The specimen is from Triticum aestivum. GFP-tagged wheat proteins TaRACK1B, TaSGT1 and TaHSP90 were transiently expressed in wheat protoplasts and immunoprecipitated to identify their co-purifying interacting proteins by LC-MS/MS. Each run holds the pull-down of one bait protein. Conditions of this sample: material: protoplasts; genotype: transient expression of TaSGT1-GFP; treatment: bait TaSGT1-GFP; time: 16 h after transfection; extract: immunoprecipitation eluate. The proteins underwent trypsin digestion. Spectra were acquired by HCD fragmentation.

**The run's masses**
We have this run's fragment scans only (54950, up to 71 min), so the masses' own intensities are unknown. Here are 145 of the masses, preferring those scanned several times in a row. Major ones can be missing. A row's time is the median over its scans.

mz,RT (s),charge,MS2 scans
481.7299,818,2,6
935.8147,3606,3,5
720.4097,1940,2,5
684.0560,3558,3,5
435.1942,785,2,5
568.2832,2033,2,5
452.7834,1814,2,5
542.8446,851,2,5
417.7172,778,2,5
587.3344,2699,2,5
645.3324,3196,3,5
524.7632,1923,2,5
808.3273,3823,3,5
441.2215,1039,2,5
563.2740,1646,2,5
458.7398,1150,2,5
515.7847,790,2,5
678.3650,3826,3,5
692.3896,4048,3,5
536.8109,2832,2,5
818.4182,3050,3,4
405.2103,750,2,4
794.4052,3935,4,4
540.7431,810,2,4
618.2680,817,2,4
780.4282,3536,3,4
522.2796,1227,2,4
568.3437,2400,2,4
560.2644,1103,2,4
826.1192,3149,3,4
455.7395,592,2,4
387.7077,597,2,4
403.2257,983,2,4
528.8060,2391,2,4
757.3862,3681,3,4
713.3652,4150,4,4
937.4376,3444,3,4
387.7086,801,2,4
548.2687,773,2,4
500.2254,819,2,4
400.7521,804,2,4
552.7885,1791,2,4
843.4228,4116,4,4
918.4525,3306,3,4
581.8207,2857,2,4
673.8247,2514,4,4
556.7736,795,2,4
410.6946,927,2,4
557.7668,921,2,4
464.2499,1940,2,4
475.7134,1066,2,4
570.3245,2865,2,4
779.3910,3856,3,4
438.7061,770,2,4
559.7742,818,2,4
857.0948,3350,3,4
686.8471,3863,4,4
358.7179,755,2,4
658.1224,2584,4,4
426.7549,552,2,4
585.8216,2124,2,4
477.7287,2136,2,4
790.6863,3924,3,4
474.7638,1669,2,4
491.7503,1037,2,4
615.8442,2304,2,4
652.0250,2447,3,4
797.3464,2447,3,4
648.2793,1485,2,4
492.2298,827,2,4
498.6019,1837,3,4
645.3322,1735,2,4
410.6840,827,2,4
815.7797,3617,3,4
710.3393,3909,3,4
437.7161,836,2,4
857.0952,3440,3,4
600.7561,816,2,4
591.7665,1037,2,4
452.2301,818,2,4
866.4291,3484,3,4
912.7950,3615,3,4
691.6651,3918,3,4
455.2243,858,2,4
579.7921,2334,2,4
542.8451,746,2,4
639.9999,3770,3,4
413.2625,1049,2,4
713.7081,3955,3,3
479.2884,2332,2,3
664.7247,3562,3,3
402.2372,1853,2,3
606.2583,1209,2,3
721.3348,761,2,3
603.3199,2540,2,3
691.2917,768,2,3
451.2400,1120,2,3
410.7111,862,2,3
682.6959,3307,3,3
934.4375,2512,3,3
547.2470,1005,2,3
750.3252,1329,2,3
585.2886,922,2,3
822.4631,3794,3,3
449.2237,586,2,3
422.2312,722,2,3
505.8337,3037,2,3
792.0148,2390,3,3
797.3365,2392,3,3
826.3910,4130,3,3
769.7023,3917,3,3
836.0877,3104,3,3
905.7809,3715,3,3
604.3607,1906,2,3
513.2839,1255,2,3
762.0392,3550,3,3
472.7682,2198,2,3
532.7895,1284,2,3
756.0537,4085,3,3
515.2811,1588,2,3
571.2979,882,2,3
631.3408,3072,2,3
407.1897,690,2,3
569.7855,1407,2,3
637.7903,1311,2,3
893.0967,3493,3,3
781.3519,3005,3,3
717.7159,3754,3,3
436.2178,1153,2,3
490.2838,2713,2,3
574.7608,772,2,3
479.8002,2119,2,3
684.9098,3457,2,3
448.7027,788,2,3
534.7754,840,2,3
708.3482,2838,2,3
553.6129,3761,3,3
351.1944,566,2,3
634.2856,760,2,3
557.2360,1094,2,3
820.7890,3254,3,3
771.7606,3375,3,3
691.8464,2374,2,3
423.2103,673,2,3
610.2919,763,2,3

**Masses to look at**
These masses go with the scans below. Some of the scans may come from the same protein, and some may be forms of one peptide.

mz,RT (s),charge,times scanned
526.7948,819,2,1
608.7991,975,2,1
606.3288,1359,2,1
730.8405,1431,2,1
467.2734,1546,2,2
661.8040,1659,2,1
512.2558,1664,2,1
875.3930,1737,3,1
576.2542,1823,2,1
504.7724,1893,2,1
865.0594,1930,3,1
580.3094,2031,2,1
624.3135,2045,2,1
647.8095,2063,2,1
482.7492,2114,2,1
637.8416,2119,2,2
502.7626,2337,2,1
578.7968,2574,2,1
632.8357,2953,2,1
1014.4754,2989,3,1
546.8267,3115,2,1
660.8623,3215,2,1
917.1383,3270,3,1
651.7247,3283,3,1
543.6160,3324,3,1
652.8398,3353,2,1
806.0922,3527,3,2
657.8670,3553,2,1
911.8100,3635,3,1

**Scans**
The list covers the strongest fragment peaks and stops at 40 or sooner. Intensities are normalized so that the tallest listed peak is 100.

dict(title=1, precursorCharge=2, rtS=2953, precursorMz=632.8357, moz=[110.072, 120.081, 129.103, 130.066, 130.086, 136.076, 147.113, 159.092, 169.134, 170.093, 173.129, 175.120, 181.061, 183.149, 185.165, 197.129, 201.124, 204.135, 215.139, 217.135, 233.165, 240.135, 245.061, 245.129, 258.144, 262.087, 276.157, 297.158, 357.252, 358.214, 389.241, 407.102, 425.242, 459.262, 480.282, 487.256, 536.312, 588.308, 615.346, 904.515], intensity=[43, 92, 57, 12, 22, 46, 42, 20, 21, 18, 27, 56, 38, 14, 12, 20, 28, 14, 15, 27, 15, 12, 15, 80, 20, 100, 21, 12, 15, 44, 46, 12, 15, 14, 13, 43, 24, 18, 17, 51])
Peak assignments:
| m/z | ion |
|---|---|
| 147.11 | y1 +K |
| 204.14 | y2 +G |
| 480.28 | y4 +YL |
| 904.52 | y8 |
| 262.09 | b2 +NM[Oxidation] |
| 129.10 | y1-H2O |
| 130.09 | y1-NH3 |
| 245.06 | b2-NH3 |
| 297.16 | b3-CH4SO |
| 425.24 | internal PVLD |
| 588.31 | internal PVLDY |
| 136.08 | Imm-Y |
Top hit: NM[Oxidation]VPVLDYLGK
Confidence: confident, 99%
Source protein: Transcription termination factor MTERF4, chloroplastic (CFC21_012246, A0A9R1DPK7)

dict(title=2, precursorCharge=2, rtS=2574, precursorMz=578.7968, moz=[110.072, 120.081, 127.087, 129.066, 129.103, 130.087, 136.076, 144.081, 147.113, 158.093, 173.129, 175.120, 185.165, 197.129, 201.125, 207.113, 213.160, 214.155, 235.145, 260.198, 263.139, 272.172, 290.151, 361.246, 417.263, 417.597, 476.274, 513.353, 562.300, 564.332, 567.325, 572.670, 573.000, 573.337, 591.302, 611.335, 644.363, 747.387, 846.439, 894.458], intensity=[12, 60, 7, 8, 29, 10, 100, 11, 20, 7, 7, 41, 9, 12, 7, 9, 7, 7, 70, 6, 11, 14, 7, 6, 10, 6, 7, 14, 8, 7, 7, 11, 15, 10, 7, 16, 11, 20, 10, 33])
Peak assignments:
| m/z | ion |
|---|---|
| 147.11 | y1 +K |
| 260.20 | y2 +L |
| 361.25 | y3 +T |
| 476.27 | y4 +D |
| 591.30 | y5 +D |
| 747.39 | y7 +GV |
| 894.46 | y8 +F |
| 263.14 | b2 +YV |
| 129.10 | y1-H2O |
| 130.09 | y1-NH3 |
| 235.15 | a2 |
| 120.08 | Imm-F |
| 136.08 | Imm-Y |
Top hit: YVFGVDDTLK
Confidence: confident, 98%
Source protein: Putative eukaryotic peptide chain release factor subunit 1-3 (LOC123095813, I3NM28)

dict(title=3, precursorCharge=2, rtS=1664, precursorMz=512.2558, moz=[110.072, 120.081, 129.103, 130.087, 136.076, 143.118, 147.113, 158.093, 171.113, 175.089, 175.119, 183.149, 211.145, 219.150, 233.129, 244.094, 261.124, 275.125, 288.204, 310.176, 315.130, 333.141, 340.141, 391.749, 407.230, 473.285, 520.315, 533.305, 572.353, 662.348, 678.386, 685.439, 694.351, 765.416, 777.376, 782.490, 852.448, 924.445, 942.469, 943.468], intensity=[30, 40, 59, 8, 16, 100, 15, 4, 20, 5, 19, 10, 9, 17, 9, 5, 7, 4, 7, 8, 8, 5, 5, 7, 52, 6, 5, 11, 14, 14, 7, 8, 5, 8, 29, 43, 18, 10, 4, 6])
Peak assignments:
| m/z | ion |
|---|---|
| 175.12 | y1 +R |
| 533.31 | y5 |
| 662.35 | y6 +E |
| 777.38 | y7 +D |
| 924.45 | y8 +F |
| 158.09 | y1-NH3 |
| 219.15 | a2 |
| 120.08 | Imm-F |
Top hit: VFDEGITSR
Confidence: confident, 99%
Source protein: NADP-dependent oxidoreductase domain-containing protein (LOC123182237, A0A3B5ZYK2)
Further peaks fit a co-eluting peptide: GISSSALPYK, 2+, precursor 511.78. Ions: y1 147.11, b2 171.11, y2 310.18, y3 407.23, y4 520.32, y6 678.39, y7 765.42, y8 852.45

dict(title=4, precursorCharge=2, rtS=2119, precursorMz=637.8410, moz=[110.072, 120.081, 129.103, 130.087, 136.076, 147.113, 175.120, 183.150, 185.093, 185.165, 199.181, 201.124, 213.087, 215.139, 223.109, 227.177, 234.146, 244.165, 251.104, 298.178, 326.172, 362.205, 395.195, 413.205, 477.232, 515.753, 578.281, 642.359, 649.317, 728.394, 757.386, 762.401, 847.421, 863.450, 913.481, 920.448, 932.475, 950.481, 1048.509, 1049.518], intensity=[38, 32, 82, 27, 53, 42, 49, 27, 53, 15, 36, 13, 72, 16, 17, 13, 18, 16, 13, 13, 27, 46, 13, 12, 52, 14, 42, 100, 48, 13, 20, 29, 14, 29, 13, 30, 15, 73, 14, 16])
Peak assignments:
| m/z | ion |
|---|---|
| 175.12 | y1 +R |
| 642.36 | y6 |
| 757.39 | y7 +D |
| 920.45 | y8 +Y |
| 1048.51 | y9 +Q |
| 227.18 | b2 +LL |
| 515.75 | y9-H2O++ |
| 199.18 | a2 |
| 136.08 | Imm-Y |
| 1049.52 | y9 13C |
Top hit: LLQYDPAVAER
Confidence: confident, 99%
Source protein: Beta-adaptin-like protein (LOC123070176, A0A3B6FRH4)

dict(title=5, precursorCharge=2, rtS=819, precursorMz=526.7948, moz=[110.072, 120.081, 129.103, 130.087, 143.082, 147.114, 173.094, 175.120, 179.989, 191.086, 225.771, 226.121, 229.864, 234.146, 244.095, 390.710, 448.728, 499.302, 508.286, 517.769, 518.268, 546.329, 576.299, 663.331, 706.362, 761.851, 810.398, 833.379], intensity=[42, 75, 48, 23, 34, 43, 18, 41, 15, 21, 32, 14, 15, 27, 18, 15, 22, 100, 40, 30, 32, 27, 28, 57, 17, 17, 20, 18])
Peak assignments: none made
Top hit: none found

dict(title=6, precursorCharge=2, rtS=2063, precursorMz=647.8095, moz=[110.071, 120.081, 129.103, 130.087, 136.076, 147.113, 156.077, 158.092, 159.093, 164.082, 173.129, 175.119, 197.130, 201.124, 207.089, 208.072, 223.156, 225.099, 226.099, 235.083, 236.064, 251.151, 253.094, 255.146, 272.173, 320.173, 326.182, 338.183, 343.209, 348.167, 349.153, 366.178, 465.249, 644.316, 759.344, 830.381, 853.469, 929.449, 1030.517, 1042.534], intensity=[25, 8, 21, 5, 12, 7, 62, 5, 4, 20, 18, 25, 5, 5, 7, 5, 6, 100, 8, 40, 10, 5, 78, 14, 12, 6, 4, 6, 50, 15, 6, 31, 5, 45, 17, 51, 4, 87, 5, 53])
Peak assignments: none made
Top hit: unidentified

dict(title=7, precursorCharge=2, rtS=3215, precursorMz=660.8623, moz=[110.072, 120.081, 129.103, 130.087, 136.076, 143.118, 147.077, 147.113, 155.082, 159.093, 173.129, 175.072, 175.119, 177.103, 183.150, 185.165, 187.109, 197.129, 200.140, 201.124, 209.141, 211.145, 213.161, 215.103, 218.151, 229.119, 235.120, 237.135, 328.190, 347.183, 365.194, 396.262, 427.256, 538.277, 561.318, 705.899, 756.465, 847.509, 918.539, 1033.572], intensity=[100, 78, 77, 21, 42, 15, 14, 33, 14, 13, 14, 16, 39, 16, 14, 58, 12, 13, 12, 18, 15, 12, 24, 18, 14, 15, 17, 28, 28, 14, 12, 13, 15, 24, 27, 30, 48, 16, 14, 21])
Peak assignments:
| m/z | ion |
|---|---|
| 147.11 | y1 +K |
| 218.15 | y2 +A |
| 847.51 | y7 |
| 918.54 | y8 +A |
| 1033.57 | y9 +D |
| 175.07 | b2 +SS |
| 129.10 | y1-H2O |
| 130.09 | y1-NH3 |
| 200.14 | y2-H2O |
| 201.12 | y2-NH3 |
| 147.08 | a2 |
| 120.08 | Imm-F |
Top hit: SSLDAFQQILAK
Confidence: confident, 99%
Source protein: ADP/ATP translocase (LOC123128206, A0A3B6NT53)

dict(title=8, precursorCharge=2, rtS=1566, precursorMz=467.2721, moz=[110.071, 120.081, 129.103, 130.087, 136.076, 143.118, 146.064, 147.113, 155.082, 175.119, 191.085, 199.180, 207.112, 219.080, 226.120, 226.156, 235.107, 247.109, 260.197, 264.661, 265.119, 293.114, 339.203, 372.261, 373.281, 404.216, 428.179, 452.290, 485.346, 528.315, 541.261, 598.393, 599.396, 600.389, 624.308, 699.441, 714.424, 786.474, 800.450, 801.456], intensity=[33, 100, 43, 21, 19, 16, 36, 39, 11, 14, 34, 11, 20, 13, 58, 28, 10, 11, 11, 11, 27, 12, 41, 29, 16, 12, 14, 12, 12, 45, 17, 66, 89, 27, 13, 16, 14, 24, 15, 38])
Peak assignments:
| m/z | ion |
|---|---|
| 147.11 | y1 +K |
| 372.26 | y3 +PK |
| 485.35 | y4 +L |
| 699.44 | y6 +VD |
| 786.47 | y7 +S |
| 235.11 | b2 +FS |
| 129.10 | y1-H2O |
| 130.09 | y1-NH3 |
| 207.11 | a2 |
| 120.08 | Imm-F |
Top hit: FSVDLPKK
Confidence: confident, 99%
Source protein: Putative eukaryotic peptide chain release factor subunit 1-3 (LOC123095813, I3NM28)

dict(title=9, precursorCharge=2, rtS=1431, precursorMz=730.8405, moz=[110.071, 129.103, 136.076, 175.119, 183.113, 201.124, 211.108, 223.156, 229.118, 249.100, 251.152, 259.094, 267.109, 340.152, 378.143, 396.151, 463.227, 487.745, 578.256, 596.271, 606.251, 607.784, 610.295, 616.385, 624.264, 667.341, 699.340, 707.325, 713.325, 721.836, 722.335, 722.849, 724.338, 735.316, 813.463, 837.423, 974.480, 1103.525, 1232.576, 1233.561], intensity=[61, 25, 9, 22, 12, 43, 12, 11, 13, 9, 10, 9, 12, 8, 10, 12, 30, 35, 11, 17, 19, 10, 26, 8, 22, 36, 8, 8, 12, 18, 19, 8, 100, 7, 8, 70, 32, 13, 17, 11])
Peak assignments:
| m/z | ion |
|---|---|
| 175.12 | y1 +R |
| 463.23 | y5 |
| 610.30 | y6 +F |
| 724.34 | y7 +N |
| 837.42 | y8 +I |
| 974.48 | y9 +H |
| 487.75 | y9++ |
| 1103.53 | y10 +E |
| 1232.58 | y11 +E |
| 229.12 | b2 +EV |
| 624.26 | b5 +EEH |
| 607.78 | y11-H2O++ |
| 211.11 | b2-H2O |
| 340.15 | b3-H2O |
| 606.25 | b5-H2O |
| 201.12 | a2 |
| 596.27 | a5 |
| 721.84 | precursor-H2O++ |
| 722.34 | precursor-NH3++ |
| 223.16 | internal HI-CO |
| 249.10 | internal EH-H2O |
| 251.15 | internal HI |
| 259.09 | internal EE |
| 267.11 | internal EH |
| 378.14 | internal EEH-H2O |
| 396.15 | internal EEH |
| 110.07 | Imm-H |
Top hit: EVEEHINFGSSGR
Confidence: confident, 99%
Source protein: alanine--glyoxylate transaminase (LOC123098594, A0A3B6JMH8)

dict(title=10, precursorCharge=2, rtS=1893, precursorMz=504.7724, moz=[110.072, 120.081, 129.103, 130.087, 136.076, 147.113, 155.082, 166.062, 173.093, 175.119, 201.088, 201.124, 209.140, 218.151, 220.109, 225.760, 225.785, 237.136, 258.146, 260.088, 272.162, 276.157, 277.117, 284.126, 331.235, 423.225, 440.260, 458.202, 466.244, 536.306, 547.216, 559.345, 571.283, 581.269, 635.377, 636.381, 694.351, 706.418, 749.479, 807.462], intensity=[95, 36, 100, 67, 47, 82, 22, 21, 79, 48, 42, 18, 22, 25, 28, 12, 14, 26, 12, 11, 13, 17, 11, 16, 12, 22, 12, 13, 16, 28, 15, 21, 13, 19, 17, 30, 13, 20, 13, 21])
Peak assignments:
| m/z | ion |
|---|---|
| 147.11 | y1 +K |
| 276.16 | y2 +E |
| 423.23 | y3 +F |
| 536.31 | y4 +L |
| 635.38 | y5 +V |
| 706.42 | y6 +A |
| 807.46 | y7 +T |
| 201.09 | b2 +AE |
| 129.10 | y1-H2O |
| 130.09 | y1-NH3 |
| 258.15 | y2-H2O |
| 284.13 | b3-H2O |
| 173.09 | a2 |
| 272.16 | internal TAV |
| 277.12 | internal FE |
| 120.08 | Imm-F |
| 636.38 | y5 13C |
Top hit: AETAVLFEK with an M+1 precursor
Confidence: confident, 99%
Source protein: alanine--glyoxylate transaminase (LOC123098594, A0A3B6JMH8)

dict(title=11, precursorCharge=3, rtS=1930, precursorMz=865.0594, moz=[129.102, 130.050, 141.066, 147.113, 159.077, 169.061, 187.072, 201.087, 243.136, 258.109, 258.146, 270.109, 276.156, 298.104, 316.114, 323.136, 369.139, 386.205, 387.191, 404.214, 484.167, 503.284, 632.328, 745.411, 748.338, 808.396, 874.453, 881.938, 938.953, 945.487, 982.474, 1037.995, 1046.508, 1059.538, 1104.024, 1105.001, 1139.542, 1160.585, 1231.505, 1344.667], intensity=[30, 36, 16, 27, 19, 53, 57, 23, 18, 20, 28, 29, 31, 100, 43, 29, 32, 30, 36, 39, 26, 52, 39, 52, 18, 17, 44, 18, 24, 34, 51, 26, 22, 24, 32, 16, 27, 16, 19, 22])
Peak assignments:
| m/z | ion |
|---|---|
| 147.11 | y1 +K |
| 276.16 | y2 +E |
| 404.21 | y3 +Q |
| 503.28 | y4 +V |
| 632.33 | y5 +E |
| 745.41 | y6 +L |
| 874.45 | y7 +E |
| 945.49 | y8 +A |
| 1059.54 | y9 +N |
| 1160.59 | y10 +T |
| 1344.67 | y12 +PS |
| 808.40 | y14++ +RD |
| 881.94 | y15++ +F |
| 938.95 | y16++ +N |
| 982.47 | y17++ +S |
| 1046.51 | y18++ +Q |
| 1104.02 | y19++ +D |
| 1139.54 | y20++ +A |
| 187.07 | b2 +EG |
| 316.11 | b3 +E |
| 129.10 | y1-H2O |
| 258.15 | y2-H2O |
| 386.21 | y3-H2O |
| 387.19 | y3-NH3 |
| 1038.00 | y18-NH3++ |
| 169.06 | b2-H2O |
| 298.10 | b3-H2O |
| 369.14 | b4-H2O |
| 484.17 | b5-H2O |
| 1231.51 | b11-H2O |
| 159.08 | a2 |
| 201.09 | internal EA |
| 243.14 | internal EL |
| 258.11 | internal QE |
Top hit: EGEADQSNFRDPSTNAELEVQEK
Confidence: confident, 99%
Source protein: Putative eukaryotic peptide chain release factor subunit 1-3 (LOC123095813, I3NM28)

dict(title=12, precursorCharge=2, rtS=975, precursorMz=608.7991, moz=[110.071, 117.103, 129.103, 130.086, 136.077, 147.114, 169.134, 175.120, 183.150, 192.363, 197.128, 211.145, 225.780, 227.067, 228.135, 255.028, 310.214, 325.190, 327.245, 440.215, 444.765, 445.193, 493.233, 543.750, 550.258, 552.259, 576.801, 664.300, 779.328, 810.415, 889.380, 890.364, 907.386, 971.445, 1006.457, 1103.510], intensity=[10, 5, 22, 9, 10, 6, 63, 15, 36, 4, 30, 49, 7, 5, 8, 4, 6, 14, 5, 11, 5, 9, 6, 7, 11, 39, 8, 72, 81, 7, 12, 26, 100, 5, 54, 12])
Peak assignments:
| m/z | ion |
|---|---|
| 175.12 | y1 +R |
| 493.23 | y5 |
| 550.26 | y6 +G |
| 664.30 | y8 +GG |
| 779.33 | y9 +D |
| 907.39 | y10 +Q |
| 1006.46 | y11 +V |
| 1103.51 | y12 +P |
| 552.26 | y12++ |
| 211.15 | b2 +LP |
| 310.21 | b3 +V |
| 889.38 | y10-H2O |
| 890.36 | y10-NH3 |
| 445.19 | y10-H2O++ |
| 543.75 | y12-NH3++ |
| 183.15 | a2 |
| 169.13 | internal PV-CO |
| 197.13 | internal PV |
| 228.14 | internal VQ |
| 325.19 | internal PVQ |
| 440.22 | internal PVQD |
Top hit: LPVQDGGGSSGSR
Confidence: confident, 99%
Source protein: ribose-phosphate diphosphokinase (LOC123093984, A0A3B6J0B8)

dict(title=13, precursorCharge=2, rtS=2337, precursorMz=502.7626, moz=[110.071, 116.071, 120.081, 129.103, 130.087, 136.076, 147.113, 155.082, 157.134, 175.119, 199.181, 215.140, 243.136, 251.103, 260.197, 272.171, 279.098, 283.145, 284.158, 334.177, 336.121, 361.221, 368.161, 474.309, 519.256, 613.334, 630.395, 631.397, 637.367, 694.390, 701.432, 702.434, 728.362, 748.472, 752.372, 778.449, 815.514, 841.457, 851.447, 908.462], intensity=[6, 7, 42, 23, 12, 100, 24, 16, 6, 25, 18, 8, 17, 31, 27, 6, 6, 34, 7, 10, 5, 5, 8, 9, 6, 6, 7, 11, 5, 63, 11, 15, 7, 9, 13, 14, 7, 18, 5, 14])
Peak assignments:
| m/z | ion |
|---|---|
| 175.12 | y1 +R |
| 361.22 | y3 +VS |
| 474.31 | y4 +L |
| 637.37 | y5 +Y |
| 694.39 | y6 +G |
| 841.46 | y7 +F |
| 368.16 | b3 +YFG |
| 283.15 | a2 |
| 334.18 | internal GYL |
| 120.08 | Imm-F |
| 136.08 | Imm-Y |
Top hit: YFGYLVSR
Confidence: confident, 99%
Source protein: UDP-arabinopyranose mutase (LOC123190672, A0A3B6B5P1)

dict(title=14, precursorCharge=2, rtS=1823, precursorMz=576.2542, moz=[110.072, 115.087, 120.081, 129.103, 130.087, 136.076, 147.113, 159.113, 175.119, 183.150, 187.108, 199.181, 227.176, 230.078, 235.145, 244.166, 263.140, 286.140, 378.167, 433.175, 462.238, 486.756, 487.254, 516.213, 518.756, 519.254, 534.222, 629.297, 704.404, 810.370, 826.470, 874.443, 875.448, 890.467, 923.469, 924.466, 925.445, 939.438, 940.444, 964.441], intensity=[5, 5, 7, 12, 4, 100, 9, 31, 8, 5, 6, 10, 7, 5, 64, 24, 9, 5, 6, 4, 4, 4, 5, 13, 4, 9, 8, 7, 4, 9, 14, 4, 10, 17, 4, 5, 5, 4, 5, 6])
Peak assignments:
| m/z | ion |
|---|---|
| 147.11 | y1 +K |
| 129.10 | y1-H2O |
| 130.09 | y1-NH3 |
| 115.09 | a2 |
Top hit: AADAMEEWTK
Confidence: tentative, 60%
Source protein: UDP-arabinopyranose mutase (LOC123190672, A0A3B6B5P1), if the peptide is right

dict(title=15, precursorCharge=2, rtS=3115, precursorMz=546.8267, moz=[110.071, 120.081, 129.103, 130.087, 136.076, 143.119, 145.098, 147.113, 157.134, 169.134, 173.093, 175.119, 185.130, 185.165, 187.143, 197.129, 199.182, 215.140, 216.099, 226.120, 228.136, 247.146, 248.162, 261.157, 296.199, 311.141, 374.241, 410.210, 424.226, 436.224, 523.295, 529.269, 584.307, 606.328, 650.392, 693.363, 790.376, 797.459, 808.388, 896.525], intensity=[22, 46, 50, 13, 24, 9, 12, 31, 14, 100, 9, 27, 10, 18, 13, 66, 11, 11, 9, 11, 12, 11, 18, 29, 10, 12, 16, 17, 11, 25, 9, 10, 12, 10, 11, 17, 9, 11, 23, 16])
Peak assignments:
| m/z | ion |
|---|---|
| 147.11 | y1 +K |
| 261.16 | y2 +N |
| 374.24 | y3 +L |
| 650.39 | y5 +YL |
| 797.46 | y6 +F |
| 896.53 | y7 +V |
| 197.13 | b2 +PV |
| 296.20 | b3 +V |
| 606.33 | b5 +FY |
| 129.10 | y1-H2O |
| 130.09 | y1-NH3 |
| 169.13 | a2 |
| 228.14 | internal LN |
| 247.15 | internal VF |
| 311.14 | internal FY |
| 410.21 | internal VFY |
| 424.23 | internal FYL |
| 523.30 | internal VFYL |
| 120.08 | Imm-F |
| 136.08 | Imm-Y |
Top hit: PVVFYLLNK
Confidence: confident, 99%
Source protein: Beta-adaptin-like protein (LOC123070176, A0A3B6FRH4)

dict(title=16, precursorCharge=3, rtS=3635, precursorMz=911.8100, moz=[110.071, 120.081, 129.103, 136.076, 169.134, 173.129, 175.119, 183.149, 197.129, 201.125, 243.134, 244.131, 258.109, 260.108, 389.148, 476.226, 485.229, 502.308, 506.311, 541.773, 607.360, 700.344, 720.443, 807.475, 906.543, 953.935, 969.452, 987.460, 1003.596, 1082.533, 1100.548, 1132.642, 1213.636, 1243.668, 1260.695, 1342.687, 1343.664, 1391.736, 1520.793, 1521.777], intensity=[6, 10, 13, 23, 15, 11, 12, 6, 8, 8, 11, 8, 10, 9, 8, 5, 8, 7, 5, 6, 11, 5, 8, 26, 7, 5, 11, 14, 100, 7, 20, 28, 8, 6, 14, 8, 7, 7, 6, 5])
Peak assignments:
| m/z | ion |
|---|---|
| 175.12 | y1 +R |
| 506.31 | y4 +FAL |
| 607.36 | y5 +T |
| 720.44 | y6 +L |
| 807.48 | y7 +S |
| 906.54 | y8 +V |
| 1003.60 | y9 +P |
| 502.31 | y9++ |
| 1132.64 | y10 +E |
| 1260.70 | y11 +Q |
| 1391.74 | y12 +M |
| 1520.79 | y13 +E |
| 201.13 | b2 +TV |
| 987.46 | b9 |
| 1100.55 | b10 +I |
| 1213.64 | b11 +I |
| 1342.69 | b12 +E |
| 1243.67 | y11-NH3 |
| 969.45 | b9-H2O |
| 485.23 | b9-H2O++ |
| 1082.53 | b10-H2O |
| 541.77 | b10-H2O++ |
| 173.13 | a2 |
| 169.13 | internal PV-CO |
| 197.13 | internal PV |
| 243.13 | internal IE |
| 244.13 | internal DK |
| 258.11 | internal QE |
| 260.11 | internal MQ |
| 389.15 | internal EMQ |
| 120.08 | Imm-F |
Top hit: TVDKPEESTIIEMQEPVSLTFALR
Confidence: confident, 99%
Source protein: DNA sliding clamp PCNA (CAMPLR22A2D_LOCUS3649, A0A9R1J378)

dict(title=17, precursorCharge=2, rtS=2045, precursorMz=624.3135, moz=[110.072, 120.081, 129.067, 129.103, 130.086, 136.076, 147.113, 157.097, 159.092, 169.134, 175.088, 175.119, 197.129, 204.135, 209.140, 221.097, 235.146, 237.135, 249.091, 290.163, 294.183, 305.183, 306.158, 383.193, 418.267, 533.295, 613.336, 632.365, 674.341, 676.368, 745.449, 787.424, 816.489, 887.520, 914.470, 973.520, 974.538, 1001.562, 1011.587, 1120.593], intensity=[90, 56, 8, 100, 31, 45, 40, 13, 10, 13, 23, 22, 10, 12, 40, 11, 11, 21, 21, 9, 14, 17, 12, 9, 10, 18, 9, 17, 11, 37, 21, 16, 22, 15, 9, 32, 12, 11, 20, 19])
Peak assignments:
| m/z | ion |
|---|---|
| 147.11 | y1 +K |
| 294.18 | y2 +F |
| 290.16 | y5++ +EGV |
| 676.37 | y6 +P |
| 914.47 | y8 +TH |
| 129.10 | y1-H2O |
| 130.09 | y1-NH3 |
| 306.16 | a2 |
| 383.19 | internal PEGV |
| 110.07 | Imm-H |
| 120.08 | Imm-F |
| 159.09 | Imm-W |
Top hit: FWTHPEGVFK
Confidence: confident, 99%
Source protein: NADP-dependent oxidoreductase domain-containing protein (LOC123182237, A0A3B5ZYK2)

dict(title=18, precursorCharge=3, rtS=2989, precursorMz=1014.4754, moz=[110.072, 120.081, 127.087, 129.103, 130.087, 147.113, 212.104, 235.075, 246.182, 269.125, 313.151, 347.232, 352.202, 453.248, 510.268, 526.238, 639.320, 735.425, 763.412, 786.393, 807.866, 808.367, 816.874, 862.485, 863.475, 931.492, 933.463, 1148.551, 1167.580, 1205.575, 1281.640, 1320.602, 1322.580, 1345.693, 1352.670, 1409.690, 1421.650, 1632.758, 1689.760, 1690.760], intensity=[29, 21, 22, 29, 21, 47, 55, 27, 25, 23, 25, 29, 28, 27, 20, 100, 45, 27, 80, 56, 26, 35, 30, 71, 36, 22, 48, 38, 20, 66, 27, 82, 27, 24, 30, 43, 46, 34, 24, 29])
Peak assignments: none made
Top hit: not identified

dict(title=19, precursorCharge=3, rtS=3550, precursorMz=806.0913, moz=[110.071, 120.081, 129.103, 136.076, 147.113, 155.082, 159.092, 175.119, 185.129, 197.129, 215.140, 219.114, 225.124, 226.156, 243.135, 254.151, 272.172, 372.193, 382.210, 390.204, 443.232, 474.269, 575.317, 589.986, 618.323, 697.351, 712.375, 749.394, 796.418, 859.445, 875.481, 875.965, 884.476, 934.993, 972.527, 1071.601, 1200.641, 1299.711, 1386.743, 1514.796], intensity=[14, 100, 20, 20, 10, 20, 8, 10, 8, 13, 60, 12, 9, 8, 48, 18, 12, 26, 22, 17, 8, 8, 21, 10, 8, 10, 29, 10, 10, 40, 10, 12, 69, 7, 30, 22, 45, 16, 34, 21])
Peak assignments:
| m/z | ion |
|---|---|
| 175.12 | y1 +R |
| 272.17 | y2 +P |
| 474.27 | y4 +TT |
| 575.32 | y5 +T |
| 712.38 | y6 +H |
| 859.45 | y7 +F |
| 972.53 | y8 +I |
| 1071.60 | y9 +V |
| 1200.64 | y10 +E |
| 1299.71 | y11 +V |
| 1386.74 | y12 +S |
| 1514.80 | y13 +Q |
| 884.48 | y16++ +PGV |
| 934.99 | y17++ +T |
| 243.14 | b2 +EL |
| 390.20 | b3 +F |
| 749.39 | y13-NH3++ |
| 875.97 | y16-NH3++ |
| 225.12 | b2-H2O |
| 372.19 | b3-H2O |
| 443.23 | b4-H2O |
| 215.14 | a2 |
| 155.08 | internal PG |
| 219.11 | internal FA |
| 254.15 | internal PGV |
| 382.21 | internal PGVQ |
| 110.07 | Imm-H |
| 120.08 | Imm-F |
Top hit: ELFASTPGVQSVEVIFHTTTPR
Confidence: confident, 99%
Source protein: RRM domain-containing protein (CFC21_083735, A0A9R1IA49)

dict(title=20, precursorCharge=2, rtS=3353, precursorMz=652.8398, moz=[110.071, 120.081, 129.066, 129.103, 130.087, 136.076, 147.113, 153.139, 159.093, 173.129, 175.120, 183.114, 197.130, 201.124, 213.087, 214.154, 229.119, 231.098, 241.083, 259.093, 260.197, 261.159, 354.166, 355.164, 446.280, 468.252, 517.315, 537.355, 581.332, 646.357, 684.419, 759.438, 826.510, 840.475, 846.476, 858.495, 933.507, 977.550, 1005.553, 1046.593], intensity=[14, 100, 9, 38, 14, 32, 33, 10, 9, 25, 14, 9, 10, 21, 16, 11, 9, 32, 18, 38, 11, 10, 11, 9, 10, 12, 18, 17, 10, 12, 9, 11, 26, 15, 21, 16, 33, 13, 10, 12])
Peak assignments:
| m/z | ion |
|---|---|
| 147.11 | y1 +K |
| 260.20 | y2 +I |
| 446.28 | y3 +W |
| 517.32 | y4 +A |
| 646.36 | y5 +E |
| 759.44 | y6 +L |
| 846.48 | y7 +S |
| 933.51 | y8 +S |
| 1046.59 | y9 +L |
| 259.09 | b2 +EE |
| 129.10 | y1-H2O |
| 130.09 | y1-NH3 |
| 241.08 | b2-H2O |
| 354.17 | b3-H2O |
| 231.10 | a2 |
| 159.09 | Imm-W |
Top hit: EELSSLEAWIK
Confidence: confident, 99%
Source protein: Phospholipase/carboxylesterase/thioesterase domain-containing protein (CFC21_032597, A0A9R1JJ64)
Further peaks fit a co-eluting peptide: GRPIIFSSFQPDAALLVK, 3+, precursor 653.71. Ions: b5 537.36, b6 684.42, y8 826.51, b9 1005.55

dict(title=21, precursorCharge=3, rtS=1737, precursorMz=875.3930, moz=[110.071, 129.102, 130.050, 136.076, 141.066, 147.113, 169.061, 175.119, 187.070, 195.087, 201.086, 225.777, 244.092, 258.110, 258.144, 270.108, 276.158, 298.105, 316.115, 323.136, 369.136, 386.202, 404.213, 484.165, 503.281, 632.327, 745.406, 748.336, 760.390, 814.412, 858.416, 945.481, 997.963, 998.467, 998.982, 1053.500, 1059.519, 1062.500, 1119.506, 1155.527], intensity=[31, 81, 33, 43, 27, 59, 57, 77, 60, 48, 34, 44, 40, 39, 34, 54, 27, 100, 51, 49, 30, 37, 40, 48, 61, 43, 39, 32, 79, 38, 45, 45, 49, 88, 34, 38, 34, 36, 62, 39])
Peak assignments:
| m/z | ion |
|---|---|
| 147.11 | y1 +K |
| 276.16 | y2 +E |
| 404.21 | y3 +Q |
| 503.28 | y4 +V |
| 632.33 | y5 +E |
| 745.41 | y6 +L |
| 945.48 | y8 +AE |
| 1059.52 | y9 +N |
| 997.96 | y17++ |
| 1119.51 | y19++ +DQ |
| 187.07 | b2 +EG |
| 316.12 | b3 +E |
| 129.10 | y1-H2O |
| 258.14 | y2-H2O |
| 386.20 | y3-H2O |
| 1053.50 | y18-NH3++ |
| 169.06 | b2-H2O |
| 298.11 | b3-H2O |
| 369.14 | b4-H2O |
| 484.17 | b5-H2O |
| 201.09 | internal EA |
| 244.09 | internal DQ |
| 998.47 | y17++ 13C |
Top hit: EGEADQSNFRDQSTNAELEVQEK
Confidence: confident, 99%
Source protein: a variant or close relative of Putative eukaryotic peptide chain release factor subunit 1-3 (LOC123095813, I3NM28)

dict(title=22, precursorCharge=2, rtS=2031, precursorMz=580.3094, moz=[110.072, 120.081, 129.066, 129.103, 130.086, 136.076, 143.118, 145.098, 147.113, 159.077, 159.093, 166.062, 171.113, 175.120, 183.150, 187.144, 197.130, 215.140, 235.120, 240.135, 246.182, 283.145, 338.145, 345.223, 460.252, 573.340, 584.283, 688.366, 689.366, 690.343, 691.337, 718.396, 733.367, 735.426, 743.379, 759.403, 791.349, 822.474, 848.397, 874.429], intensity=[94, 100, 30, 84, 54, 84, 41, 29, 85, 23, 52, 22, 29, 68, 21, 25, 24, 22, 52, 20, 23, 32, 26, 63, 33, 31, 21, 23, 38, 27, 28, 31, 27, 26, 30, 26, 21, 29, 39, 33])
Peak assignments:
| m/z | ion |
|---|---|
| 147.11 | y1 +K |
| 822.47 | y8 |
| 338.15 | b3 +[Acetyl]-ASH |
| 584.28 | b5 +FV |
| 129.10 | y1-H2O |
| 130.09 | y1-NH3 |
| 110.07 | Imm-H |
| 120.08 | Imm-F |
Top hit: [Acetyl]-ASHFVLSTGAK
Confidence: fairly confident, 90%
Source protein: NADP-dependent oxidoreductase domain-containing protein (LOC123182237, A0A3B5ZYK2)

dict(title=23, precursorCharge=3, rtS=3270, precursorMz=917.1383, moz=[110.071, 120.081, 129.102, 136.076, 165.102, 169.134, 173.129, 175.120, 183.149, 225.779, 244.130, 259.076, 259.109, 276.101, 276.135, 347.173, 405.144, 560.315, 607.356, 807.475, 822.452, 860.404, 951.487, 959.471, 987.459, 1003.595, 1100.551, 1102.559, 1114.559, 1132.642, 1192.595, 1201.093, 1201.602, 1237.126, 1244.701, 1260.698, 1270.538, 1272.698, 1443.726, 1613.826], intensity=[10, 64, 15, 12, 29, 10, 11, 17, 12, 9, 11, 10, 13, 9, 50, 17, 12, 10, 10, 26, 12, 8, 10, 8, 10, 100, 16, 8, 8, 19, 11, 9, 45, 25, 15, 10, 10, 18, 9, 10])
Relative to scan 16, this peptide measures about 15.98 Da heavier. The peaks in common include scan 16's b9, b10, y1, y5, y7, y9, y10 and y11.
Peak assignments:
| m/z | ion |
|---|---|
| 175.12 | y1 +R |
| 607.36 | y5 |
| 807.48 | y7 +SL |
| 1003.60 | y9 +PV |
| 1132.64 | y10 +E |
| 1260.70 | y11 +Q |
| 987.46 | b9 |
| 1100.55 | b10 +I |
| 173.13 | a2 |
| 959.47 | a9 |
| 405.14 | internal EM[Oxidation]Q |
| 120.08 | Imm-F |
Top hit: TVDKPEESTIIEM[Oxidation]QEPVSLTFALR
Confidence: fairly confident, 90%
Source protein: DNA sliding clamp PCNA (CAMPLR22A2D_LOCUS3649, A0A9R1J378)

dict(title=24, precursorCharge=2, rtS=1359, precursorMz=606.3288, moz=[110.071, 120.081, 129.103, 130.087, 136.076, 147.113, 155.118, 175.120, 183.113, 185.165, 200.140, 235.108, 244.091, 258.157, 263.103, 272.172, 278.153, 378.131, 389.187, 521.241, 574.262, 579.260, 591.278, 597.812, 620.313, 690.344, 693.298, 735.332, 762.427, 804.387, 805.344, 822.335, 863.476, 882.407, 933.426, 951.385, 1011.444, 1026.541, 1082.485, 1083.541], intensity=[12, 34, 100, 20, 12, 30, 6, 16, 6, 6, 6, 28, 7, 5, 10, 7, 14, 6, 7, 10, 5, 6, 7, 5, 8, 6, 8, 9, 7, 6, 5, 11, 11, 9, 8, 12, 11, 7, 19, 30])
Peak assignments:
| m/z | ion |
|---|---|
| 175.12 | y1 +R |
| 762.43 | y6 |
| 863.48 | y7 +T |
| 1026.54 | y8 +Y |
| 597.81 | precursor-NH3++ |
| 120.08 | Imm-F |
| 136.08 | Imm-Y |
Top hit: KGYTQQLAFR
Confidence: confident, 99%
Source protein: Complement C3 (C3, Q2UVX4, Bos taurus), a common contaminant

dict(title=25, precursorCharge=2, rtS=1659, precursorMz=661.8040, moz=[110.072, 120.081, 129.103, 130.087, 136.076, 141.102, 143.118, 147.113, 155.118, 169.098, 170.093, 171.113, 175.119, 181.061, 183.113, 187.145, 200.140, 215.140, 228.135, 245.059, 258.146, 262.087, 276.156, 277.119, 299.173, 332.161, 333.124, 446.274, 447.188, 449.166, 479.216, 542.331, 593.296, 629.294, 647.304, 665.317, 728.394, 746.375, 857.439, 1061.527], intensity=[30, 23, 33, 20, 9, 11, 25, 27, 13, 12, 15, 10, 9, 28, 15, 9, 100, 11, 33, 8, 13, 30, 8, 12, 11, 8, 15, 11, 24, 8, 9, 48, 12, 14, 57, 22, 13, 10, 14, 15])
Peak assignments:
| m/z | ion |
|---|---|
| 147.11 | y1 +K |
| 542.33 | y5 |
| 728.39 | y7 +AD |
| 857.44 | y8 +E |
| 1061.53 | y10 +GF |
| 262.09 | b2 +NM[Oxidation] |
| 129.10 | y1-H2O |
| 130.09 | y1-NH3 |
| 245.06 | b2-NH3 |
| 299.17 | internal QGI |
| 120.08 | Imm-F |
Top hit: NM[Oxidation]GFEADPQGIK
Confidence: fairly confident, 90%
Source protein: aralkylamine N-acetyltransferase (LOC123182379, A0A3B5ZXZ5)

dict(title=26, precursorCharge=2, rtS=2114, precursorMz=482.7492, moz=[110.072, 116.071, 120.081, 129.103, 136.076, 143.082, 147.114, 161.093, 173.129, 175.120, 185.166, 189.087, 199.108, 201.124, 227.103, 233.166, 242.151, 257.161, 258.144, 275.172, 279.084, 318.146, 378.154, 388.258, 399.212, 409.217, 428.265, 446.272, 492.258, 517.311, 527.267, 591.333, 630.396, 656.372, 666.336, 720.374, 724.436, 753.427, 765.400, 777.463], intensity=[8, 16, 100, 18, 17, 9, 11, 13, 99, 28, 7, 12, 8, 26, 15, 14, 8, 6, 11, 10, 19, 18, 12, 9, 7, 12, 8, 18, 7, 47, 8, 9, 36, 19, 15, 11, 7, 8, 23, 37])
Peak assignments:
| m/z | ion |
|---|---|
| 175.12 | y1 +R |
| 492.26 | y4 +LGM[Oxidation] |
| 591.33 | y5 +V |
| 720.37 | y6 +E |
| 409.22 | y7++ +P |
| 428.27 | y4-CH4SO |
| 656.37 | y6-CH4SO |
| 753.43 | y7-CH4SO |
| 120.08 | Imm-F |
Top hit: FPEVLGM[Oxidation]R
Confidence: fairly confident, 90%
Source protein: Transcription termination factor MTERF4, chloroplastic (CFC21_012246, A0A9R1DPK7)
Further peaks fit a co-eluting peptide: STFLASAIR, 2+, precursor 483.27. Ions: b2 189.09, y4 446.27, y5 517.31, y6 630.40, y7 777.46

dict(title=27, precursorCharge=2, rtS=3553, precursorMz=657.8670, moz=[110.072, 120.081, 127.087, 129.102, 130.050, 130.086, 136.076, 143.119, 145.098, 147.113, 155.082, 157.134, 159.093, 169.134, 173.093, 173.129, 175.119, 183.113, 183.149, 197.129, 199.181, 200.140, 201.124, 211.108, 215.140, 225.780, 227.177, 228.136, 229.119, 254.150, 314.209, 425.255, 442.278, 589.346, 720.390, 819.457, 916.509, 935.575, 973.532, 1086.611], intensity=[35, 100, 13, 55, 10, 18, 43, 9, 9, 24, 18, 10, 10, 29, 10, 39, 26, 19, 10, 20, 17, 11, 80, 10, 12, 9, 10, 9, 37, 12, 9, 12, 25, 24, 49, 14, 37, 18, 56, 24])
Peak assignments:
| m/z | ion |
|---|---|
| 175.12 | y1 +R |
| 442.28 | y4 +PGL |
| 589.35 | y5 +F |
| 720.39 | y6 +M |
| 819.46 | y7 +V |
| 916.51 | y8 +P |
| 973.53 | y9 +G |
| 1086.61 | y10 +L |
| 229.12 | b2 +EV |
| 425.26 | y4-NH3 |
| 211.11 | b2-H2O |
| 201.12 | a2 |
| 314.21 | a3 |
| 127.09 | internal GP-CO |
| 155.08 | internal GP |
| 169.13 | internal PV-CO |
| 197.13 | internal PV |
| 254.15 | internal GPV |
| 120.08 | Imm-F |
Top hit: EVLGPVMFPGLR
Confidence: confident, 99%
Source protein: UDP-arabinopyranose mutase (LOC123190672, A0A3B6B5P1)

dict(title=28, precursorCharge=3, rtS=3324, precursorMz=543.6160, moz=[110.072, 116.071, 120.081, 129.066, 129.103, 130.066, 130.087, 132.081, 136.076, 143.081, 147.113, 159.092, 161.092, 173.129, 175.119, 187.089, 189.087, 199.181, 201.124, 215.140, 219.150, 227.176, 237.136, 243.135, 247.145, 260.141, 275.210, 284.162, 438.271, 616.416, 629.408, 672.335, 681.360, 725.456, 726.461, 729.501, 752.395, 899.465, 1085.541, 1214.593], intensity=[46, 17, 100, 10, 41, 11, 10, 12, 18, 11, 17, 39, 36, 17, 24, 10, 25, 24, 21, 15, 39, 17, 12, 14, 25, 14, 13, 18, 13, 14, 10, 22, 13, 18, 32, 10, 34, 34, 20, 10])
Peak assignments:
| m/z | ion |
|---|---|
| 147.11 | y1 +K |
| 275.21 | y2 +K |
| 438.27 | y3 +Y |
| 284.16 | y4++ +E |
| 681.36 | y5 +N |
| 752.40 | y6 +A |
| 899.47 | y7 +F |
| 1085.54 | y8 +W |
| 1214.59 | y9 +E |
| 189.09 | b2 +TS |
| 129.10 | y1-H2O |
| 130.09 | y1-NH3 |
| 161.09 | a2 |
| 173.13 | internal SL-CO |
| 199.18 | internal LL-CO |
| 201.12 | internal SL |
| 215.14 | internal LE-CO |
| 227.18 | internal LL |
| 243.14 | internal LE |
| 120.08 | Imm-F |
| 136.08 | Imm-Y |
| 159.09 | Imm-W |
Top hit: TSLLEWFANEYKK
Confidence: confident, 99%
Source protein: Putative eukaryotic peptide chain release factor subunit 1-3 (LOC123095813, I3NM28)

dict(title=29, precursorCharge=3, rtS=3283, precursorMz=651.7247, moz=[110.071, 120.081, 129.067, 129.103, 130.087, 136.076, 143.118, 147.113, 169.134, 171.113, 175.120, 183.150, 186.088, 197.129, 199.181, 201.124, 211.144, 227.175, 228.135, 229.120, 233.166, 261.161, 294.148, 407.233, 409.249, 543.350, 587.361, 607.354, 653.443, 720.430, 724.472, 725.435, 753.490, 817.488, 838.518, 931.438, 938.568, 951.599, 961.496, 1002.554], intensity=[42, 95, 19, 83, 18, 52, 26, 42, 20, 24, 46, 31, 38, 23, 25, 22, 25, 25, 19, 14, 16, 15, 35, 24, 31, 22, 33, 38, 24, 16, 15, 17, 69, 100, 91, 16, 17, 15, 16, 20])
Peak assignments:
| m/z | ion |
|---|---|
| 147.11 | y1 +K |
| 294.15 | y2 +M[Oxidation] |
| 407.23 | y3 +L |
| 607.35 | y5 +SL |
| 720.43 | y6 +L |
| 817.49 | y7 +P |
| 409.25 | y7++ |
| 1002.55 | y9 +GQ |
| 653.44 | b7 |
| 724.47 | b8 +A |
| 838.52 | b10 +GG |
| 951.60 | b11 +I |
| 129.10 | y1-H2O |
| 130.09 | y1-NH3 |
| 543.35 | y5-CH4SO |
| 753.49 | y7-CH4SO |
| 938.57 | y9-CH4SO |
| 211.14 | b2-NH3 |
| 186.09 | internal AGG |
| 228.14 | internal GGI |
Top hit: KVAILGAAGGIGQPLSLLM[Oxidation]K
Confidence: confident, 99%

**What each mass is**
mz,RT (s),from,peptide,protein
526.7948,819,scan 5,unlabelled,-
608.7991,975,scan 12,LPVQDGGGSSGSR,ribose-phosphate diphosphokinase (A0A3B6J0B8)
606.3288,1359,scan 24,KGYTQQLAFR,"C3 of Bos taurus, a contaminant"
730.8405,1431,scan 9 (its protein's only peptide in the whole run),EVEEHINFGSSGR,alanine--glyoxylate transaminase (A0A3B6JMH8) (rests on one peptide)
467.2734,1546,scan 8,FSVDLPKK,Putative eukaryotic peptide chain release factor subunit 1-3 (I3NM28)
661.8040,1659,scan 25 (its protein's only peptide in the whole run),NM[Oxidation]GFEADPQGIK,aralkylamine N-acetyltransferase (A0A3B5ZXZ5) (rests on one peptide)
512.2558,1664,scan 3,VFDEGITSR,NADP-dependent oxidoreductase domain-containing protein (A0A3B5ZYK2)
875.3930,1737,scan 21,EGEADQSNFRDQSTNAELEVQEK,a variant or close relative of Putative eukaryotic peptide chain release factor subunit 1-3 (I3NM28)
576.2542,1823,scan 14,AADAMEEWTK (uncertain),"UDP-arabinopyranose mutase (A0A3B6B5P1), if the peptide is right"
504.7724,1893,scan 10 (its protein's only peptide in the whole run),AETAVLFEK with an M+1 precursor,alanine--glyoxylate transaminase (A0A3B6JMH8) (rests on one peptide)
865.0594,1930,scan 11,EGEADQSNFRDPSTNAELEVQEK,Putative eukaryotic peptide chain release factor subunit 1-3 (I3NM28)
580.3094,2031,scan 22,[Acetyl]-ASHFVLSTGAK,NADP-dependent oxidoreductase domain-containing protein (A0A3B5ZYK2)
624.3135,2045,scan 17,FWTHPEGVFK,NADP-dependent oxidoreductase domain-containing protein (A0A3B5ZYK2)
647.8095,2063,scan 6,unlabelled,-
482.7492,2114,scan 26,FPEVLGM[Oxidation]R,"Transcription termination factor MTERF4, chloroplastic (A0A9R1DPK7)"
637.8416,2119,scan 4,LLQYDPAVAER,Beta-adaptin-like protein (A0A3B6FRH4)
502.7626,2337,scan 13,YFGYLVSR,UDP-arabinopyranose mutase (A0A3B6B5P1)
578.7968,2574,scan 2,YVFGVDDTLK,Putative eukaryotic peptide chain release factor subunit 1-3 (I3NM28)
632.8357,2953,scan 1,NM[Oxidation]VPVLDYLGK,"Transcription termination factor MTERF4, chloroplastic (A0A9R1DPK7)"
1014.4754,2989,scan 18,unlabelled,-
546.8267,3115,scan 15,PVVFYLLNK,Beta-adaptin-like protein (A0A3B6FRH4)
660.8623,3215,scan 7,SSLDAFQQILAK,ADP/ATP translocase (A0A3B6NT53)
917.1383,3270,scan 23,TVDKPEESTIIEM[Oxidation]QEPVSLTFALR,DNA sliding clamp PCNA (A0A9R1J378)
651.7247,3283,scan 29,KVAILGAAGGIGQPLSLLM[Oxidation]K,-
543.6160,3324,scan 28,TSLLEWFANEYKK,Putative eukaryotic peptide chain release factor subunit 1-3 (I3NM28)
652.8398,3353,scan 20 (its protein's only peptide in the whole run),EELSSLEAWIK,Phospholipase/carboxylesterase/thioesterase domain-containing protein (A0A9R1JJ64) (rests on one peptide)
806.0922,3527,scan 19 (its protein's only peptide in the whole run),ELFASTPGVQSVEVIFHTTTPR,RRM domain-containing protein (A0A9R1IA49) (rests on one peptide)
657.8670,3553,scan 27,EVLGPVMFPGLR,UDP-arabinopyranose mutase (A0A3B6B5P1)
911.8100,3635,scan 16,TVDKPEESTIIEMQEPVSLTFALR,DNA sliding clamp PCNA (A0A9R1J378)

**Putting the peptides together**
- Scans 1 and 26: 2 peptides of Transcription termination factor MTERF4, chloroplastic (CFC21_012246, A0A9R1DPK7). These scans cover residues 136-146 and 233-240 of its 500 residues.
- Scans 2, 8, 11, 21 and 28: 5 peptides of Putative eukaryotic peptide chain release factor subunit 1-3 (LOC123095813, I3NM28) or of its close relatives.
- Scans 3, 17 and 22: 3 peptides of NADP-dependent oxidoreductase domain-containing protein (LOC123182237, A0A3B5ZYK2). These scans cover residues 2-12, 62-70 and 290-299 of its 309 residues.
- Scans 4 and 15: 2 peptides of Beta-adaptin-like protein (LOC123070176, A0A3B6FRH4). These scans cover residues 225-233 and 550-560 of its 841 residues.
- Scans 9 and 10: 2 peptides of alanine--glyoxylate transaminase (LOC123098594, A0A3B6JMH8). These scans cover residues 241-253 and 426-434 of its 479 residues.
- Scans 13 and 27: 2 peptides of UDP-arabinopyranose mutase (LOC123190672, A0A3B6B5P1). These scans cover residues 83-90 and 212-223 of its 348 residues. Scan 14 may belong here too.